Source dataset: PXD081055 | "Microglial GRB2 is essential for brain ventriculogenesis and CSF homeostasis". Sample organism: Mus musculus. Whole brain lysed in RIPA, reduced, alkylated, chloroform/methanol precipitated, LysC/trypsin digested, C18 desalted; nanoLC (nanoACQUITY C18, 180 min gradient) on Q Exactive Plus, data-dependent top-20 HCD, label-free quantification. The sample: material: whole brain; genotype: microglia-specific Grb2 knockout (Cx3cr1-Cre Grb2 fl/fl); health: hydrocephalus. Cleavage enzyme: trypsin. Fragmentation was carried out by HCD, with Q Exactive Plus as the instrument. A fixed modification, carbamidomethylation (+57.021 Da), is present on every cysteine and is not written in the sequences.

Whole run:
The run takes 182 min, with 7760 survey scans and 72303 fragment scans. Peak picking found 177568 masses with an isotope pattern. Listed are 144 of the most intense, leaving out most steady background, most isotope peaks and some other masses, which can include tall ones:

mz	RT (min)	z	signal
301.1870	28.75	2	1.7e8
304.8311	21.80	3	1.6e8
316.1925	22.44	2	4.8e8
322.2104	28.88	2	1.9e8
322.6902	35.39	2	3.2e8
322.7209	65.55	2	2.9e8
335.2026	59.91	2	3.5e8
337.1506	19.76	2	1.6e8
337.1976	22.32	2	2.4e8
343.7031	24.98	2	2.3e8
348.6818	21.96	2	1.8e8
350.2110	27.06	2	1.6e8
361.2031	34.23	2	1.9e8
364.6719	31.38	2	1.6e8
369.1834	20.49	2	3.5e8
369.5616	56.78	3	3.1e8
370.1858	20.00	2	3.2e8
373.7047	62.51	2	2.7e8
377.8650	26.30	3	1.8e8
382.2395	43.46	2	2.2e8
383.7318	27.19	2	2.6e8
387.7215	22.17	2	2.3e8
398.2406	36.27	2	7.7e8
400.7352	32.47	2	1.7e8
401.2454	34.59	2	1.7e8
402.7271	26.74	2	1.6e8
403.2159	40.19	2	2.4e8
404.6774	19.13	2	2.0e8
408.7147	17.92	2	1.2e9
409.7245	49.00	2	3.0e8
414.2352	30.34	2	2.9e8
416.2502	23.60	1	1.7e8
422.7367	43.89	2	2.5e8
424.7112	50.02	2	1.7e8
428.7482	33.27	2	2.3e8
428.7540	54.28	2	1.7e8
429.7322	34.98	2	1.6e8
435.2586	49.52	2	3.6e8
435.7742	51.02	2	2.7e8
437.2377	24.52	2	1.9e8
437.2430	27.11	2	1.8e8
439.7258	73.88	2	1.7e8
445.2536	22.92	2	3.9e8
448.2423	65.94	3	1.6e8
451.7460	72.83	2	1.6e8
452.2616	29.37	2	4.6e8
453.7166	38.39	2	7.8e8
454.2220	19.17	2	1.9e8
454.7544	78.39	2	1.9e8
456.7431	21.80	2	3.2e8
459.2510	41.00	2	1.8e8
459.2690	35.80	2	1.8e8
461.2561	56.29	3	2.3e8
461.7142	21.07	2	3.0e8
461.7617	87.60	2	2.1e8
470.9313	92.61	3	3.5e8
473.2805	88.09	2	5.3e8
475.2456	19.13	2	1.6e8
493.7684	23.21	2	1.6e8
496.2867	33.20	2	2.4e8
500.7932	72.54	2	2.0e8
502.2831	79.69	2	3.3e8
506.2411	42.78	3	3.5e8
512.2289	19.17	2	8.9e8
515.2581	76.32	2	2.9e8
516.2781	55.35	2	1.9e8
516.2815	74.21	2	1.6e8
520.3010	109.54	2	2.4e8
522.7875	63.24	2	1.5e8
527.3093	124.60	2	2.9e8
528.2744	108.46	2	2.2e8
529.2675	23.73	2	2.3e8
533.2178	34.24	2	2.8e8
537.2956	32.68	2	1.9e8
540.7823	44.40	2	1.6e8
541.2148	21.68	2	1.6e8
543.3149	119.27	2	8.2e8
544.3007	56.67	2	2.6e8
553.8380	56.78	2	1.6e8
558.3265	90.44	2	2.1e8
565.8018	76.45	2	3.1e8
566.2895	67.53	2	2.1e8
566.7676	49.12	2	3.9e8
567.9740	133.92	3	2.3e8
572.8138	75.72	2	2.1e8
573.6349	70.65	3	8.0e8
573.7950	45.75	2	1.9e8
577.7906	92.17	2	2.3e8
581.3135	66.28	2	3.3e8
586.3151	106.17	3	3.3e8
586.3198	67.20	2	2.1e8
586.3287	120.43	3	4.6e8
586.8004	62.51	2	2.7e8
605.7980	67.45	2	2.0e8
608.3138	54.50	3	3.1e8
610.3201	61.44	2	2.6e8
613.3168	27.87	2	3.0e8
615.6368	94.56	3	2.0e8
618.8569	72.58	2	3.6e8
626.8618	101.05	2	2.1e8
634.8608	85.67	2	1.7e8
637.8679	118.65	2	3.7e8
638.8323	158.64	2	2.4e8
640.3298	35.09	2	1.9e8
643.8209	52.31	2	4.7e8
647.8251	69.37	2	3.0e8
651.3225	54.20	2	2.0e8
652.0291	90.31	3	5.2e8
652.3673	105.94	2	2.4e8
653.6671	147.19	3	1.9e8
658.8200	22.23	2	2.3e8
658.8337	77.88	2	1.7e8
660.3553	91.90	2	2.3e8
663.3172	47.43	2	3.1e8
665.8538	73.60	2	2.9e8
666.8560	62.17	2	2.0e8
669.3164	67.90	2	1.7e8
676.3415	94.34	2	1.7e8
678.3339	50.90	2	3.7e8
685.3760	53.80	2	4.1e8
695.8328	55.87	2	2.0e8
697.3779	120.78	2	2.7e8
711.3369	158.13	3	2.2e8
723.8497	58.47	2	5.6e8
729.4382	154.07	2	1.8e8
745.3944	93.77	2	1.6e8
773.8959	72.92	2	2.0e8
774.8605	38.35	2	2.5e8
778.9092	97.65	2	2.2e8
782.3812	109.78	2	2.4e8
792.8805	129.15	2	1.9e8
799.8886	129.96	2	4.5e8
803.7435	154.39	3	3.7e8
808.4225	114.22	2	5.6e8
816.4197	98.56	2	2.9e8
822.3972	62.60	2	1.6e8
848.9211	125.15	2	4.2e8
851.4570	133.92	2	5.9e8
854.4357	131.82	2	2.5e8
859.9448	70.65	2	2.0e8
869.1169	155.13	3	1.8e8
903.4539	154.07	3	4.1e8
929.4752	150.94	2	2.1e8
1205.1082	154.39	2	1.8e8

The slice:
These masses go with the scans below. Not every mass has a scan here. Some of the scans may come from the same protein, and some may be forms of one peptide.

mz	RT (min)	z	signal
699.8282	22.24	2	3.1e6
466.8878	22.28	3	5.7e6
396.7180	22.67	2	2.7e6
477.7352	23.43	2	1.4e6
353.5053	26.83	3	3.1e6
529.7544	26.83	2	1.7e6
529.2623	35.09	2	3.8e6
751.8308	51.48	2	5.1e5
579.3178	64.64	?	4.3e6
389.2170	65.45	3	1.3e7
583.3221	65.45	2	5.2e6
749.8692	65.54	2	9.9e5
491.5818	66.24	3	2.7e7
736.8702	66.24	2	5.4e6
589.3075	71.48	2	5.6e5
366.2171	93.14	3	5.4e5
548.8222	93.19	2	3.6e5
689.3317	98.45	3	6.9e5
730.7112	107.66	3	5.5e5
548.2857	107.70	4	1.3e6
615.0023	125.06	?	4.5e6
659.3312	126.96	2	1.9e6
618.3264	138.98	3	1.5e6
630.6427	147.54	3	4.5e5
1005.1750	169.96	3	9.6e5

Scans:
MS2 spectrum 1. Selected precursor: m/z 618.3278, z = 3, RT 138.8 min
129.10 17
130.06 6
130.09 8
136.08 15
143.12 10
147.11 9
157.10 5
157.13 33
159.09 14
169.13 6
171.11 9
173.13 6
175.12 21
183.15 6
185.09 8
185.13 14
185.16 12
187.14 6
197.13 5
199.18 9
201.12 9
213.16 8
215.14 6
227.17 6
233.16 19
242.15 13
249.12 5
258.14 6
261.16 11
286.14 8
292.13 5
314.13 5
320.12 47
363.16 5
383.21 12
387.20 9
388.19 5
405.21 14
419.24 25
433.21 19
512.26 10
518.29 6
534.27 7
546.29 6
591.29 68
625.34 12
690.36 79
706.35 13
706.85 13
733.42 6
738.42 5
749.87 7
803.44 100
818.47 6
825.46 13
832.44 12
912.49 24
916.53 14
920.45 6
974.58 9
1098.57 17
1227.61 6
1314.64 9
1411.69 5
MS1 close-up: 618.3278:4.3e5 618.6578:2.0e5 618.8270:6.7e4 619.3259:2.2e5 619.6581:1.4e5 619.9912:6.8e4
Suggested sequence: ALGLSPSEWSSILEHAR
How sure: 90%
Not ruled out: n/a
Source protein: CST complex subunit CTC1 (Ctc1, Q5SUQ9)
Ion assignments:
mz,ion
157.13,a(2)
159.09,imm W
175.12,y(1)
185.13,b(2)
242.15,b(3)
258.14,int GLS
314.13,int PSE
383.21,y(3)
512.26,y(4)
625.34,y(5)
706.35,y(12) 2+
706.85,y(12) 2+ isotope
738.42,y(6)
749.87,y(13) 2+
825.46,y(7)
912.49,y(8)
1098.57,y(9)
1227.61,y(10)
1314.64,y(11)
1411.69,y(12)

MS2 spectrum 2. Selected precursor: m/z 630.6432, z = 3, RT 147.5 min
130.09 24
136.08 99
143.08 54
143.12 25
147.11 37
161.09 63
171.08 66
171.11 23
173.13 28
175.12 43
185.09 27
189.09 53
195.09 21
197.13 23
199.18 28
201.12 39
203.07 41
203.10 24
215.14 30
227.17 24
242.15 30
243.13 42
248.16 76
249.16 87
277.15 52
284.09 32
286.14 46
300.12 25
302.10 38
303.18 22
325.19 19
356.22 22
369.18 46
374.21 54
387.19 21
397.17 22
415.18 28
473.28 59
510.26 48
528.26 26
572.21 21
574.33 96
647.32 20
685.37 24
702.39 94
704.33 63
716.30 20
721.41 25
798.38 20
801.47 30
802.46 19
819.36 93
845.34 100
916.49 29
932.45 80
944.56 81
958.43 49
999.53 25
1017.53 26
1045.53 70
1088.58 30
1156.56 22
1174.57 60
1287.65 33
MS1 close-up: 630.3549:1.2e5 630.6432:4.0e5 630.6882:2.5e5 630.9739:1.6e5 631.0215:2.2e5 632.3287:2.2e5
Suggested sequence: STEGDILELIDGHFDTK
How sure: 99%
Not ruled out: n/a
Source protein: Enolase-phosphatase E1 (Enoph1, Q8BGB7)
Ion assignments:
mz,ion
130.09,y(1)-NH3
147.11,y(1)
161.09,a(2)
171.08,b(2)-H2O
189.09,b(2)
248.16,y(2)
284.09,int EGD-H2O
286.14,int GDI
300.12,b(3)-H2O
302.10,int EGD
356.22,int ILE
415.18,int EGDI
510.26,y(4)
647.32,y(5)
704.33,y(6)
819.36,y(7)
932.45,y(8)
1045.53,y(9)
1156.56,y(10)-H2O
1174.57,y(10)
1287.65,y(11)

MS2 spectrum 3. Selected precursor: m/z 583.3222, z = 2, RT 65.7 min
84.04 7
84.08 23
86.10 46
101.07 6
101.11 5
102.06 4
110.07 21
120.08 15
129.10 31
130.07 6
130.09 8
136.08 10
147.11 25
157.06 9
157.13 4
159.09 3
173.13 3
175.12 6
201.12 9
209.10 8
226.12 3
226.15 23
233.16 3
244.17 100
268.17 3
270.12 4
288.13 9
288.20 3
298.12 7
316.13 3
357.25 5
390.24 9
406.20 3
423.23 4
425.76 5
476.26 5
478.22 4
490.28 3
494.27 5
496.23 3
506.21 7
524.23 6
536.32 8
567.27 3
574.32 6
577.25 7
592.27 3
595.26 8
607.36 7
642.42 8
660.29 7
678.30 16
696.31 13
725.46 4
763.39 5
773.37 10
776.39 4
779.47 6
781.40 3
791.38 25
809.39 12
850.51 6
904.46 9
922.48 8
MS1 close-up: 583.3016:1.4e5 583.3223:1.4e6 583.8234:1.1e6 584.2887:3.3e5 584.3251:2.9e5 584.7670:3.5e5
Suggested sequence: EWAHATIIPK
How sure: 99%
Not ruled out: n/a
Source protein: Serine/threonine-protein phosphatase 2A 65 kDa regulatory subunit A alpha isoform (Ppp2r1a, Q76MZ3)
Ion assignments:
mz,ion
84.04,imm E-H2O
84.08,imm K-NH3
86.10,imm L/I
101.11,imm K
102.06,a(1)
110.07,imm H
129.10,y(1)-H2O
130.09,y(1)-NH3
147.11,y(1)
159.09,imm W
209.10,int AH
226.15,y(2)-H2O
244.17,y(2)
288.13,a(2)
298.12,b(2)-H2O
316.13,b(2)
357.25,y(3)
390.24,y(7) 2+
423.23,int HATI
425.76,y(8) 2+
496.23,a(4)
506.21,b(4)-H2O
524.23,b(4)
567.27,a(5)
574.32,prec-H2O 2+
577.25,b(5)-H2O
595.26,b(5)
642.42,y(6)
678.30,b(6)-H2O
696.31,b(6)
779.47,y(7)
781.40,a(7)
791.38,b(7)-H2O
809.39,b(7)
850.51,y(8)
904.46,b(8)-H2O
922.48,b(8)

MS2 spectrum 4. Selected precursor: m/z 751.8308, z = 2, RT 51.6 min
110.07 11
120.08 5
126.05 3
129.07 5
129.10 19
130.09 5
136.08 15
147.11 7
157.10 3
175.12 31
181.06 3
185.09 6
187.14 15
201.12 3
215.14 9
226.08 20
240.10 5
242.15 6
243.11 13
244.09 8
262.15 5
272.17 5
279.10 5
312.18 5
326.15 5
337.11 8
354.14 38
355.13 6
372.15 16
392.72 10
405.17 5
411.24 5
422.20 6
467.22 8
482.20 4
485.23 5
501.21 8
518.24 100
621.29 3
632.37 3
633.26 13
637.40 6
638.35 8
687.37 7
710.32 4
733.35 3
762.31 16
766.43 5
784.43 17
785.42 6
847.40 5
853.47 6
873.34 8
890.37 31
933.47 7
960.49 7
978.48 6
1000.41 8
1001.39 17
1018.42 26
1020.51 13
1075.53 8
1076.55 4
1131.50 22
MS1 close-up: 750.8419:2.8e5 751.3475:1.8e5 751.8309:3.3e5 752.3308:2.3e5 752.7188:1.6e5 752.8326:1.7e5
Suggested sequence: ENQLQQEDPMDR
How sure: 99%
Not ruled out: n/a
Source protein: Rab GTPase-activating protein 1-like (Rabgap1l, A6H6A9)
Ion assignments:
mz,ion
175.12,y(1)
226.08,b(2)-H2O
242.15,int QL
243.11,int NQ
244.09,b(2)
354.14,b(3)-H2O
355.13,b(3)-NH3
372.15,b(3)
467.22,b(4)-H2O
485.23,b(4)
501.21,y(4)-NH3
518.24,y(4)
633.26,y(5)
762.31,y(6)
873.34,y(7)-NH3
890.37,y(7)
1000.41,y(8)-H2O
1001.39,y(8)-NH3
1018.42,y(8)
1131.50,y(9)

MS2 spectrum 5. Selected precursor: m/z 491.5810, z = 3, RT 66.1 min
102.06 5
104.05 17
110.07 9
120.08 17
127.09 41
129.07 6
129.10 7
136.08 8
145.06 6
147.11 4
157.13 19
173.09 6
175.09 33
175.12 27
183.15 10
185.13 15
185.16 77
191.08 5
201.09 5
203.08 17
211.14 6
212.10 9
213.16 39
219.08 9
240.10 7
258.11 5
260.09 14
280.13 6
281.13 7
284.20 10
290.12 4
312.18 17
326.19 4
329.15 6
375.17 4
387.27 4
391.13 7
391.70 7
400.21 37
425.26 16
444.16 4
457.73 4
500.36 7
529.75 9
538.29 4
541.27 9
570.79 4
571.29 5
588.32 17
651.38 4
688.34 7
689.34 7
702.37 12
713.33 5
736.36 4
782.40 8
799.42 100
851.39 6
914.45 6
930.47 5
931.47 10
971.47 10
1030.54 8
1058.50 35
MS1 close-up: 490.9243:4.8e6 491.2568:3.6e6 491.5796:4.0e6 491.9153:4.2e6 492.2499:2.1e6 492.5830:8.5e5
Suggested sequence: VLAMSGDPNYLHR
How sure: 99%
Not ruled out: n/a
Source protein: Serine/threonine-protein phosphatase 2A 65 kDa regulatory subunit A alpha isoform (Ppp2r1a, Q76MZ3)
Ion assignments:
mz,ion
104.05,imm M
110.07,imm H
136.08,imm Y
145.06,int SG
157.13,int LA-CO
175.09,int AM-CO
175.12,y(1)
185.13,int LA
185.16,a(2)
191.08,int MS-CO
203.08,int AM
212.10,int PN
213.16,b(2)
219.08,int MS
260.09,int SGD
284.20,b(3)
290.12,int AMS
312.18,y(2)
375.17,int PNY
391.13,int MSGD
391.70,y(6)-NH3 2+
400.21,y(6) 2+
425.26,y(3)
457.73,y(7) 2+
529.75,y(9) 2+
588.32,y(4)
702.37,y(5)
782.40,y(6)-NH3
799.42,y(6)
914.45,y(7)
971.47,y(8)
1058.50,y(9)

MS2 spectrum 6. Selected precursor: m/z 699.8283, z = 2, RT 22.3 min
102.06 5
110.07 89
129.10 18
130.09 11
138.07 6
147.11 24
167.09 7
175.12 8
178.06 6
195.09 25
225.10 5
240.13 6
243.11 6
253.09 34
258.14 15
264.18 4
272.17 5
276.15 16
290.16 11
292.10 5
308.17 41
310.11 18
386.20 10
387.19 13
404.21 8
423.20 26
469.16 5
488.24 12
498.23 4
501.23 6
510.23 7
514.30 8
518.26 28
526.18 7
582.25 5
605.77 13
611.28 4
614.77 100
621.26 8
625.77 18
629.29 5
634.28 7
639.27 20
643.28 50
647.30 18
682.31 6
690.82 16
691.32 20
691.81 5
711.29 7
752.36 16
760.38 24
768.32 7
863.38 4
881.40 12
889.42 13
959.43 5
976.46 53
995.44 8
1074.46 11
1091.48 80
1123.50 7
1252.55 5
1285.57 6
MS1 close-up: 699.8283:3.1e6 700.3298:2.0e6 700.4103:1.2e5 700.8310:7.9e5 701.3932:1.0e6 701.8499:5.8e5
Suggested sequence: IGHDSELENQEK
How sure: 99%
Not ruled out: n/a
Source protein: Cytoplasmic dynein 1 intermediate chain 1 (Dync1i1, O88485)
Ion assignments:
mz,ion
102.06,imm E
110.07,imm H
129.10,y(1)-H2O
130.09,y(1)-NH3
147.11,y(1)
167.09,int GH-CO
195.09,int GH
225.10,int HD-CO
243.11,int NQ
253.09,int HD
258.14,y(2)-H2O
276.15,y(2)
290.16,b(3)-H2O
308.17,b(3)
310.11,int GHD
386.20,y(3)-H2O
387.19,y(3)-NH3
404.21,y(3)
423.20,b(4)
469.16,int HDSE
501.23,y(4)-NH3
510.23,b(5)
518.26,y(4)
605.77,y(10)-H2O 2+
611.28,a(6)
614.77,y(10) 2+
621.26,b(6)-H2O
629.29,y(5)-H2O
634.28,y(11)-H2O 2+
639.27,b(6)
643.28,y(11) 2+
647.30,y(5)
690.82,prec-H2O 2+
691.32,prec-H2O 2+ isotope
752.36,b(7)
760.38,y(6)
863.38,b(8)-H2O
881.40,b(8)
889.42,y(7)
959.43,y(8)-NH3
976.46,y(8)
995.44,b(9)
1074.46,y(9)-NH3
1091.48,y(9)
1123.50,b(10)
1252.55,b(11)
1285.57,y(11)

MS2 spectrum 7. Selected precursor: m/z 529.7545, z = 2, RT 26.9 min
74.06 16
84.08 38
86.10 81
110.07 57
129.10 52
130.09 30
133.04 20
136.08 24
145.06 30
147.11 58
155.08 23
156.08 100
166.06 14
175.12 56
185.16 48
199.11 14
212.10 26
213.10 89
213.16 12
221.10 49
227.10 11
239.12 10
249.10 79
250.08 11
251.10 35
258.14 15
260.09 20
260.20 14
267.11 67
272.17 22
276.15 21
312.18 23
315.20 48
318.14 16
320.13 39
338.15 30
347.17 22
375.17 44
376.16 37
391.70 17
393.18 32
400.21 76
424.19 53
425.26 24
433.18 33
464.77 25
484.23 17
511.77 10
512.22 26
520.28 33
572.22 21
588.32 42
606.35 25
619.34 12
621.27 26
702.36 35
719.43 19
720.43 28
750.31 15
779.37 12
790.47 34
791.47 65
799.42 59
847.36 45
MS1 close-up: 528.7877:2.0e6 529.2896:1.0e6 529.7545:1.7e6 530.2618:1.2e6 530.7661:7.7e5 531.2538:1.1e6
Relative to scan 5, this peptide measures about 414.23 Da lighter. Recurring here: that scan's y(1), y(2), y(3), y(4), y(5), y(6) and y(6) 2+.
Suggested sequence: SGDPNYLHR
How sure: 99%
Not ruled out: n/a
Source protein: Serine/threonine-protein phosphatase 2A 65 kDa regulatory subunit A alpha isoform (Ppp2r1a, Q76MZ3)
Ion assignments:
mz,ion
86.10,imm L/I
110.07,imm H
136.08,imm Y
145.06,b(2)
175.12,y(1)
260.09,b(3)
312.18,y(2)
375.17,int PNY
391.70,y(6)-NH3 2+
400.21,y(6) 2+
425.26,y(3)
588.32,y(4)
702.36,y(5)
799.42,y(6)

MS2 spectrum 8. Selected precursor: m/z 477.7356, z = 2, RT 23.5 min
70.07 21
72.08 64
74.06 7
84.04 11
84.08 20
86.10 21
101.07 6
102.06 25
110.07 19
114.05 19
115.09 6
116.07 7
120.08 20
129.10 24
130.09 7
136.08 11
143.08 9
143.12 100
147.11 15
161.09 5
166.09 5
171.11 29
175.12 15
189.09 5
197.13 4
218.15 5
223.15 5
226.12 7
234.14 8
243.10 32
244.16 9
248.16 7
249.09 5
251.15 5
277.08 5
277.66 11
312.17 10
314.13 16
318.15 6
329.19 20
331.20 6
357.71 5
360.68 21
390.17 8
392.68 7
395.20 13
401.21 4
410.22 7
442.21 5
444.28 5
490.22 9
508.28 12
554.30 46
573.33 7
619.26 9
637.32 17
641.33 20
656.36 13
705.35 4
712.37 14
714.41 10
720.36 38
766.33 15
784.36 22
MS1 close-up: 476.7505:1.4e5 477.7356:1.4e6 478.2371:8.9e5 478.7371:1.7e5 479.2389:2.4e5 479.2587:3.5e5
Suggested sequence: [+42.0106]-AEASPQPGR
How sure: 99%
Not ruled out: n/a
Source protein: E3 ubiquitin-protein ligase RNF126 (Rnf126, Q91YL2)
Ion assignments:
mz,ion
70.07,imm P
84.04,imm E-H2O
101.07,imm Q
102.06,imm E
114.05,b(1)
175.12,y(1)
243.10,b(2)
277.66,y(5) 2+
312.17,y(3)-NH3
314.13,b(3)
329.19,y(3)
554.30,y(5)
641.33,y(6)
712.37,y(7)

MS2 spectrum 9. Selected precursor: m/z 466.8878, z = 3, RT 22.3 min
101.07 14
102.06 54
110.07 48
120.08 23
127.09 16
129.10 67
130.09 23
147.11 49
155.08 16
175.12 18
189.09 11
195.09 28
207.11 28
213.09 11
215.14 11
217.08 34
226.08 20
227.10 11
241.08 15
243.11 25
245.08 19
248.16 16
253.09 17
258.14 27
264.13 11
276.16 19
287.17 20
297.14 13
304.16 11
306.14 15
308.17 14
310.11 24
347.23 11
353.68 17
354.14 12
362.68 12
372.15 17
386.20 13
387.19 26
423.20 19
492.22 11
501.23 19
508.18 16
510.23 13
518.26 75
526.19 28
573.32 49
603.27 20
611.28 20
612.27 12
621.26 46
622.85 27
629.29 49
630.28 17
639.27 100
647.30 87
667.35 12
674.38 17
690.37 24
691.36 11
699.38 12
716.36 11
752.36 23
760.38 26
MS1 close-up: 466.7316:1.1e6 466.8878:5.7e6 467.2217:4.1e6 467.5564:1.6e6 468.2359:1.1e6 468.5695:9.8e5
Same neutral mass as scan 6, at another charge and at about the same time. Recurring here: scan 6's b(5), b(6), b(7), y(1), y(2), y(4), y(5) and y(6).
Suggested sequence: IGHDSELENQEK
How sure: 99%
Not ruled out: n/a
Source protein: Cytoplasmic dynein 1 intermediate chain 1 (Dync1i1, O88485)
Ion assignments:
mz,ion
101.07,imm Q
102.06,imm E
110.07,imm H
129.10,y(1)-H2O
130.09,y(1)-NH3
147.11,y(1)
189.09,int SE-CO
195.09,int GH
217.08,int SE
243.11,int NQ
253.09,int HD
258.14,y(2)-H2O
276.16,y(2)
308.17,b(3)
310.11,int GHD
354.14,int ENQ-H2O
372.15,int ENQ
386.20,y(3)-H2O
387.19,y(3)-NH3
423.20,b(4)
492.22,b(5)-H2O
501.23,y(4)-NH3
510.23,b(5)
518.26,y(4)
611.28,a(6)
621.26,b(6)-H2O
629.29,y(5)-H2O
630.28,y(5)-NH3
639.27,b(6)
647.30,y(5)
752.36,b(7)
760.38,y(6)

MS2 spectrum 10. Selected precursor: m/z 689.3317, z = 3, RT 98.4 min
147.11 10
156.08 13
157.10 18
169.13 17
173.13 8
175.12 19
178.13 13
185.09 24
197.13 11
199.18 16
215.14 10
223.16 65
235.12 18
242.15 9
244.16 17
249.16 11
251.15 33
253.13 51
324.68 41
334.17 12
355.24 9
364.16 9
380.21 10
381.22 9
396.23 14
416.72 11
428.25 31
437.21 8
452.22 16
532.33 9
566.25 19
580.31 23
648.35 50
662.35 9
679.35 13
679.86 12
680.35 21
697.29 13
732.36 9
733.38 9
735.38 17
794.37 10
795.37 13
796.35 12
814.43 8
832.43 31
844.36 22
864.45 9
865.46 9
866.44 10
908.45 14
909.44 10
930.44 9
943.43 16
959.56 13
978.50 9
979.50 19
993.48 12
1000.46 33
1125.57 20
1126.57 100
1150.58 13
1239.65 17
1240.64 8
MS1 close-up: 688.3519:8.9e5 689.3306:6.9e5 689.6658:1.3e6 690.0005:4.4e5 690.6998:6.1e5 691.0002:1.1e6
Suggested sequence: TPTHEMFVGFSPSPVAQPH
How sure: 99%
Not ruled out: n/a
Source protein: Phosphatidylinositol-binding clathrin assembly protein (Picalm, Q7M6Y3)
Ion assignments:
mz,ion
156.08,y(1)
235.12,y(2)-H2O
253.13,y(2)
324.68,y(6) 2+
364.16,y(3)-NH3
396.23,int PVAQ
416.72,y(8) 2+
437.21,b(4)
452.22,y(4)
566.25,b(5)
580.31,int PSPVAQ
648.35,y(6)
697.29,b(6)
735.38,y(7)
832.43,y(8)
844.36,b(7)
943.43,b(8)
1000.46,b(9)

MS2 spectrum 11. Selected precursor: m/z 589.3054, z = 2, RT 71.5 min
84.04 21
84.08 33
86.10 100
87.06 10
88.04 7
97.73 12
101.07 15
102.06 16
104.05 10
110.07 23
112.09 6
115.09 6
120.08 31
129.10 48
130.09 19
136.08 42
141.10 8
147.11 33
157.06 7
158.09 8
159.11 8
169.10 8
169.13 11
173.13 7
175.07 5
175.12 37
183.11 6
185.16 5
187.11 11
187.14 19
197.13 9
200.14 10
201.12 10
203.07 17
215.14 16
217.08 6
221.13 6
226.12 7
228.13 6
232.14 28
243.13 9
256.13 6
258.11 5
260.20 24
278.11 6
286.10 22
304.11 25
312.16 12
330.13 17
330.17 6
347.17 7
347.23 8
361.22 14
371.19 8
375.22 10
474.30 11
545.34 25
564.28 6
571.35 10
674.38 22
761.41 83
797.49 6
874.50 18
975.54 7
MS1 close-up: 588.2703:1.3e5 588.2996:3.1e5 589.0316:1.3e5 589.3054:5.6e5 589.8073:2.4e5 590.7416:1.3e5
Suggested sequence: SDTLSEAISVR
How sure: 99%
Not ruled out: n/a
Source protein: Receptor-type tyrosine-protein phosphatase epsilon (Ptpre, P49446)
Ion assignments:
mz,ion
84.04,imm E-H2O
86.10,imm L/I
88.04,imm D
102.06,imm E
112.09,imm R-NH3
158.09,y(1)-NH3
175.07,a(2)
175.12,y(1)
203.07,b(2)
286.10,b(3)-H2O
304.11,b(3)
312.16,int DTL-H2O
330.17,int DTL
361.22,y(3)
474.30,y(4)
545.34,y(5)
674.38,y(6)
761.41,y(7)
874.50,y(8)
975.54,y(9)

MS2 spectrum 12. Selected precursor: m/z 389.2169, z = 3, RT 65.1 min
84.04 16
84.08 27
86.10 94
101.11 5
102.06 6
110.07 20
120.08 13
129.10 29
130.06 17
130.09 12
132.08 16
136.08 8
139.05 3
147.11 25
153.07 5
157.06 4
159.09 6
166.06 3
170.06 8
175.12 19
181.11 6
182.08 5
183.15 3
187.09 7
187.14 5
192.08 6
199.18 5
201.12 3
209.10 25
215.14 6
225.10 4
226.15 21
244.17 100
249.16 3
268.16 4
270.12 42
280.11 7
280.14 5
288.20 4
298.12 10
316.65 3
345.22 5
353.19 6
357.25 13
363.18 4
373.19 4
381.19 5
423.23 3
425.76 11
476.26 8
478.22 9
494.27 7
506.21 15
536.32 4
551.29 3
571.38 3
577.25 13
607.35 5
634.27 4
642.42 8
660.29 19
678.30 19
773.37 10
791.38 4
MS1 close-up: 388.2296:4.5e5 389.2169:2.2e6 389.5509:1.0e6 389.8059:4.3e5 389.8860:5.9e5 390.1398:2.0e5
The same neutral mass as scan 3, in a different charge state. Recurring here: that scan's y(1), y(2), y(3), y(6) and y(8) 2+.
Suggested sequence: EWAHATIIPK
How sure: 99%
Not ruled out: n/a
Source protein: Serine/threonine-protein phosphatase 2A 65 kDa regulatory subunit A alpha isoform (Ppp2r1a, Q76MZ3)
Ion assignments:
mz,ion
84.04,imm E-H2O
84.08,imm K-NH3
86.10,imm L/I
101.11,imm K
102.06,a(1)
110.07,imm H
129.10,y(1)-H2O
130.09,y(1)-NH3
147.11,y(1)
159.09,imm W
181.11,int AH-CO
187.14,int TI-CO
209.10,int AH
215.14,int TI
226.15,y(2)-H2O
244.17,y(2)
280.14,int AHA
298.12,b(2)-H2O
357.25,y(3)
381.19,int AHAT
423.23,int HATI
425.76,y(8) 2+
506.21,b(4)-H2O
571.38,y(5)
577.25,b(5)-H2O
642.42,y(6)
678.30,b(6)-H2O
791.38,b(7)-H2O

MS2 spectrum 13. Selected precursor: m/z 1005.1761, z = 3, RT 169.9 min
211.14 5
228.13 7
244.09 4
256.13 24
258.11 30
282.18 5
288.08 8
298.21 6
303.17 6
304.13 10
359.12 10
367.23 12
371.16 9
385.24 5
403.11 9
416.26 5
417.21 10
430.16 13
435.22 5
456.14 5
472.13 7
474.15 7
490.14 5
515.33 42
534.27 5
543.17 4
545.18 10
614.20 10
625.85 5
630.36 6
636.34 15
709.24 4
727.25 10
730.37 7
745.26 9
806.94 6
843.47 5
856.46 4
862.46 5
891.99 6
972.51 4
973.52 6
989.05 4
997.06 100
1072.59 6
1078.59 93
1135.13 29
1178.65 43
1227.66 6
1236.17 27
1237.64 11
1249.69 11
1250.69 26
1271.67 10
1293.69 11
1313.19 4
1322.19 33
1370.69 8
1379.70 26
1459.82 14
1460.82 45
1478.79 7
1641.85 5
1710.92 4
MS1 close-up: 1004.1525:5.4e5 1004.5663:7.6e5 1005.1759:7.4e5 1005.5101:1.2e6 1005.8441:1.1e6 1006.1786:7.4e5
Suggested sequence: [+42.0106]-AAADGDDSLYPIAVLIDELRNEDVQLR
How sure: 99%
Not ruled out: n/a
Source protein: Serine/threonine-protein phosphatase 2A 65 kDa regulatory subunit A alpha isoform (Ppp2r1a, Q76MZ3)
Ion assignments:
mz,ion
211.14,int PI
228.13,a(3)
244.09,int NE
256.13,b(3)
258.11,int AAD
282.18,int PIA
288.08,int DGD
359.12,int NED
371.16,b(4)
403.11,int DGDD
416.26,y(3)
515.33,y(4)
630.36,y(5)
636.34,y(10) 2+
727.25,b(8)-H2O
745.26,b(8)
806.94,y(13) 2+
856.46,y(14) 2+
891.99,y(15) 2+
997.06,y(17) 2+
1078.59,y(18) 2+
1135.13,y(19) 2+
1178.65,y(20) 2+
1227.66,y(21)-NH3 2+
1236.17,y(21) 2+
1271.67,y(10)
1313.19,y(23)-H2O 2+
1322.19,y(23) 2+
1370.69,y(24)-H2O 2+
1379.70,y(24) 2+

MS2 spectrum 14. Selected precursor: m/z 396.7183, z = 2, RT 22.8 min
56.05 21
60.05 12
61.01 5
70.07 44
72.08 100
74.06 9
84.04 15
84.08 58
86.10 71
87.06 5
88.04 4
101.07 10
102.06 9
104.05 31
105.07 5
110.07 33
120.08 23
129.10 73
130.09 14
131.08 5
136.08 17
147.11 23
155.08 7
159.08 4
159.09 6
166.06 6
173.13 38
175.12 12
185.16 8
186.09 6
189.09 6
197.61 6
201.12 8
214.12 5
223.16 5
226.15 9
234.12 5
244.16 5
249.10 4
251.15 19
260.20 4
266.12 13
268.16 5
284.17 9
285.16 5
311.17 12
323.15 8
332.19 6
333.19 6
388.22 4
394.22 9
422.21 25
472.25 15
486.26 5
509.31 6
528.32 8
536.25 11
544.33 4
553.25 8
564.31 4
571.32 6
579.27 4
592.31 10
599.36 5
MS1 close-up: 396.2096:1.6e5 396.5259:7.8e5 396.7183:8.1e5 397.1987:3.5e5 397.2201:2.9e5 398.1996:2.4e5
Suggested sequence: TVANM[+15.9949]IK
How sure: 95%
Not ruled out: n/a
Source protein: S-phase kinase-associated protein 1 (Skp1, Q9WTX5)
Ion assignments:
mz,ion
72.08,imm V
74.06,a(1)
84.08,imm K-NH3
86.10,imm L/I
87.06,imm N
104.05,imm M
129.10,y(1)-H2O
130.09,y(1)-NH3
147.11,y(1)
173.13,a(2)
201.12,b(2)
244.16,a(3)
260.20,y(2)
285.16,int VAN
528.32,y(5)-CH4SO
592.31,y(5)

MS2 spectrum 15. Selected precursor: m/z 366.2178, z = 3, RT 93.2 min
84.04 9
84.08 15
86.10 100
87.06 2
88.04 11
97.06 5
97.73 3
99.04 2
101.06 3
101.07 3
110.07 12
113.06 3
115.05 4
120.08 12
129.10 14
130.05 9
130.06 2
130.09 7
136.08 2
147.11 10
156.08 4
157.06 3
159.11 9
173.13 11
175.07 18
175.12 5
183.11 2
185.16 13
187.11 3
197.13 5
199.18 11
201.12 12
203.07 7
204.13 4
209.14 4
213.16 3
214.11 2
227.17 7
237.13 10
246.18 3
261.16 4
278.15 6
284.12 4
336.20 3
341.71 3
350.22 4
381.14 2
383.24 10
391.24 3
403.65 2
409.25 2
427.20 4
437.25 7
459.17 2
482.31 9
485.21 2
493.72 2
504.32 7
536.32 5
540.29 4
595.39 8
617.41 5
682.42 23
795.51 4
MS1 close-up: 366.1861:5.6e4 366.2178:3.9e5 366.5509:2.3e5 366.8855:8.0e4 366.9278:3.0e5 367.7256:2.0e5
Suggested sequence: DSVLSLVHVK
How sure: 99%
Not ruled out: n/a
Source protein: C-Jun-amino-terminal kinase-interacting protein 3 (Mapk8ip3, Q9ESN9)
Ion assignments:
mz,ion
84.08,imm K-NH3
86.10,imm L/I
88.04,a(1)
110.07,imm H
129.10,y(1)-H2O
130.09,y(1)-NH3
147.11,y(1)
159.11,int SV-CO
173.13,int LS-CO
175.07,a(2)
183.11,int LS-H2O
185.16,int VL-CO
187.11,int SV
201.12,int LS
203.07,b(2)
209.14,int VH-CO
213.16,int VL
237.13,int VH
246.18,y(2)
284.12,b(3)-H2O
336.20,int VHV
341.71,y(6) 2+
350.22,int LVH
383.24,y(3)
437.25,int SLVH
482.31,y(4)
595.39,y(5)
682.42,y(6)
795.51,y(7)

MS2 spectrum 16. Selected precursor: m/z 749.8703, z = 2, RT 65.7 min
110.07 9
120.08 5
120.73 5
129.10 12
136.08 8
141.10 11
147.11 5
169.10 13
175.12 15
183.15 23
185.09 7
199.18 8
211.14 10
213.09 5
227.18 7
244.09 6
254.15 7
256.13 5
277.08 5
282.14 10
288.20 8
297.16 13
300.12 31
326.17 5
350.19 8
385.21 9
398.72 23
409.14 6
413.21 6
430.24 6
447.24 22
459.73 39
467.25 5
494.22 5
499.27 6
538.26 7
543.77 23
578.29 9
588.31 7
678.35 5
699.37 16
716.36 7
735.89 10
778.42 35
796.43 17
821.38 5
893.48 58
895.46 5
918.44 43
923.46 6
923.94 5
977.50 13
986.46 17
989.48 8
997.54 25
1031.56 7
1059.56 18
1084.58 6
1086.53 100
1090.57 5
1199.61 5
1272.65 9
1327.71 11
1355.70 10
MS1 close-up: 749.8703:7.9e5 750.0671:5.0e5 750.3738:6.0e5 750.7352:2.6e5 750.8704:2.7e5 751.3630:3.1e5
Suggested sequence: SDPLPAPSQCALSR
How sure: 90%
Not ruled out: n/a
Source protein: Constitutive coactivator of PPAR-gamma-like protein 2 (Fam120c, Q8C3F2)
Ion assignments:
mz,ion
175.12,y(1)
256.13,int APS
300.12,b(3)
326.17,int DPL
385.21,a(4)
413.21,b(4)
459.73,y(8) 2+
543.77,y(10) 2+
678.35,b(7)
716.36,y(6)-H2O
821.38,y(7)
918.44,y(8)
989.48,y(9)
1086.53,y(10)
1199.61,y(11)

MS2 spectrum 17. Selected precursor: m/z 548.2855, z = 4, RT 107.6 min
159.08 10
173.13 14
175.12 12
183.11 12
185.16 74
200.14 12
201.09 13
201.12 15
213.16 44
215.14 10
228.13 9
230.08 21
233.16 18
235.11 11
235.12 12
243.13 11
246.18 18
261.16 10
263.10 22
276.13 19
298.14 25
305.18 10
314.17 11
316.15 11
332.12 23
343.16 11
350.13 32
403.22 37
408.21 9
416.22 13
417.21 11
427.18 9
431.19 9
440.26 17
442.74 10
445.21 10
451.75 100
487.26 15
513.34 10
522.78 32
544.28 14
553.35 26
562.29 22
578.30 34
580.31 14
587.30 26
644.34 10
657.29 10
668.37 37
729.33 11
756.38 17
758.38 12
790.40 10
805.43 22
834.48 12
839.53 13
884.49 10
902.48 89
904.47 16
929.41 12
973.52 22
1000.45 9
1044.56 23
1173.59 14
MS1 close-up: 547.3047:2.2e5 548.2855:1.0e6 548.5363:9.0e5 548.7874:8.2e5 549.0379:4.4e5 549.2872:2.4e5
Suggested sequence: IVFDSIDNLEAAPHDIGHVK
How sure: 99%
Not ruled out: n/a
Source protein: N-acetyl-D-glucosamine kinase (Nagk, Q9QZ08)
Ion assignments:
mz,ion
173.13,int SI-CO
183.11,int SI-H2O
185.16,a(2)
200.14,int NL-CO
201.09,int EA
201.12,int SI
213.16,b(2)
215.14,int LE-CO
228.13,int NL
230.08,int DN
235.11,int FD-CO
235.12,int PH
243.13,int LE
246.18,y(2)
263.10,int FD
298.14,int DSI-H2O
314.17,int LEA
316.15,int DSI
332.12,int FDS-H2O
343.16,int IDN
350.13,int FDS
403.22,y(7) 2+
440.26,y(4)
442.74,y(8)-H2O 2+
451.75,y(8) 2+
487.26,y(9) 2+
522.78,y(10) 2+
544.28,b(5)-H2O
553.35,y(5)
562.29,b(5)
578.30,y(11)-H2O 2+
587.30,y(11) 2+
668.37,y(6)
758.38,y(14) 2+
790.40,b(7)
805.43,y(7)
902.48,y(8)
973.52,y(9)
1044.56,y(10)
1173.59,y(11)

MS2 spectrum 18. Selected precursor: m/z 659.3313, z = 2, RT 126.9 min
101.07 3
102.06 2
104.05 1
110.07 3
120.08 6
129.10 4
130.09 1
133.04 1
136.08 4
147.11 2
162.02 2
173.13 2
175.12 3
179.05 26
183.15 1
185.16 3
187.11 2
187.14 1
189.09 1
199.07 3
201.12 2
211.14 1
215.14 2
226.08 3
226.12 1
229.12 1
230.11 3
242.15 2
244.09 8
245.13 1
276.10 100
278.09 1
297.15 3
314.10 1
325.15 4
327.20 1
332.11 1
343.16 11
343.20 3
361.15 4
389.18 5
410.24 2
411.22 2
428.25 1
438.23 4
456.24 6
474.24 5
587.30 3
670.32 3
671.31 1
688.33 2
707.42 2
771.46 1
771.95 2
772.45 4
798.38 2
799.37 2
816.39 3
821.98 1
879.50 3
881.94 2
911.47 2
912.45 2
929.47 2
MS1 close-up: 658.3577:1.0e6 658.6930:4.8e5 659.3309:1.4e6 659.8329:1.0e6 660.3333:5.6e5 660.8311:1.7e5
Suggested sequence: ENVIMTQILPC
How sure: 99%
Not ruled out: n/a
Source protein: Serine/threonine-protein phosphatase 2A 65 kDa regulatory subunit A alpha isoform (Ppp2r1a, Q76MZ3)
Ion assignments:
mz,ion
101.07,imm Q
102.06,a(1)
104.05,imm M
133.04,imm C(cam)
179.05,y(1)
183.15,int LP-CO
211.14,int LP
226.08,b(2)-H2O
230.11,int TQ
242.15,int QI
244.09,b(2)
245.13,int IM
276.10,y(2)
325.15,b(3)-H2O
327.20,int NVI
343.16,b(3)
343.20,int TQI
361.15,int MTQ
389.18,y(3)
428.25,a(4)
438.23,b(4)-H2O
456.24,b(4)
670.32,b(6)-H2O
688.33,b(6)
798.38,b(7)-H2O
799.37,b(7)-NH3
816.39,b(7)
911.47,b(8)-H2O
912.45,b(8)-NH3
929.47,b(8)

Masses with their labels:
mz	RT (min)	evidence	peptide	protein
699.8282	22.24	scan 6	IGHDSELENQEK	Dync1i1
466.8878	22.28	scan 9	IGHDSELENQEK	Dync1i1
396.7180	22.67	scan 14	TVANM[+15.9949]IK	Skp1
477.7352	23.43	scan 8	[+42.0106]-AEASPQPGR	Rnf126
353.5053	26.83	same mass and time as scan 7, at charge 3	SGDPNYLHR	Ppp2r1a
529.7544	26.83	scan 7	SGDPNYLHR	Ppp2r1a
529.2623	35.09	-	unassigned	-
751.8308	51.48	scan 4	ENQLQQEDPMDR	Rabgap1l
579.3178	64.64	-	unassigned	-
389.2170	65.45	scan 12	EWAHATIIPK	Ppp2r1a
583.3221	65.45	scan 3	EWAHATIIPK	Ppp2r1a
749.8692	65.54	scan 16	SDPLPAPSQCALSR	Fam120c
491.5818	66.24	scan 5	VLAMSGDPNYLHR	Ppp2r1a
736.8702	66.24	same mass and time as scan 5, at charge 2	VLAMSGDPNYLHR	Ppp2r1a
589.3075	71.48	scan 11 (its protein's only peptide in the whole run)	SDTLSEAISVR	Ptpre (rests on one peptide)
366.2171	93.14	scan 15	DSVLSLVHVK	Mapk8ip3
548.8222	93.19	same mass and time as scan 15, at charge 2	DSVLSLVHVK	Mapk8ip3
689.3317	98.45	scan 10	TPTHEMFVGFSPSPVAQPH	Picalm
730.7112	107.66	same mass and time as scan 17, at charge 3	IVFDSIDNLEAAPHDIGHVK	Nagk
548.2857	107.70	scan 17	IVFDSIDNLEAAPHDIGHVK	Nagk
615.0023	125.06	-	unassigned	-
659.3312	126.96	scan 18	ENVIMTQILPC	Ppp2r1a
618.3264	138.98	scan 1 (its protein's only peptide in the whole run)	ALGLSPSEWSSILEHAR	Ctc1 (rests on one peptide)
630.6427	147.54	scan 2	STEGDILELIDGHFDTK	Enoph1
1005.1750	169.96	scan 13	[+42.0106]-AAADGDDSLYPIAVLIDELRNEDVQLR	Ppp2r1a

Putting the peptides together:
- Scans 3, 5, 7, 12, 13 and 18: 5 peptides of Serine/threonine-protein phosphatase 2A 65 kDa regulatory subunit A alpha isoform (Ppp2r1a, Q76MZ3). These scans cover residues 2-28, 319-329 and 476-498 of its 589 residues.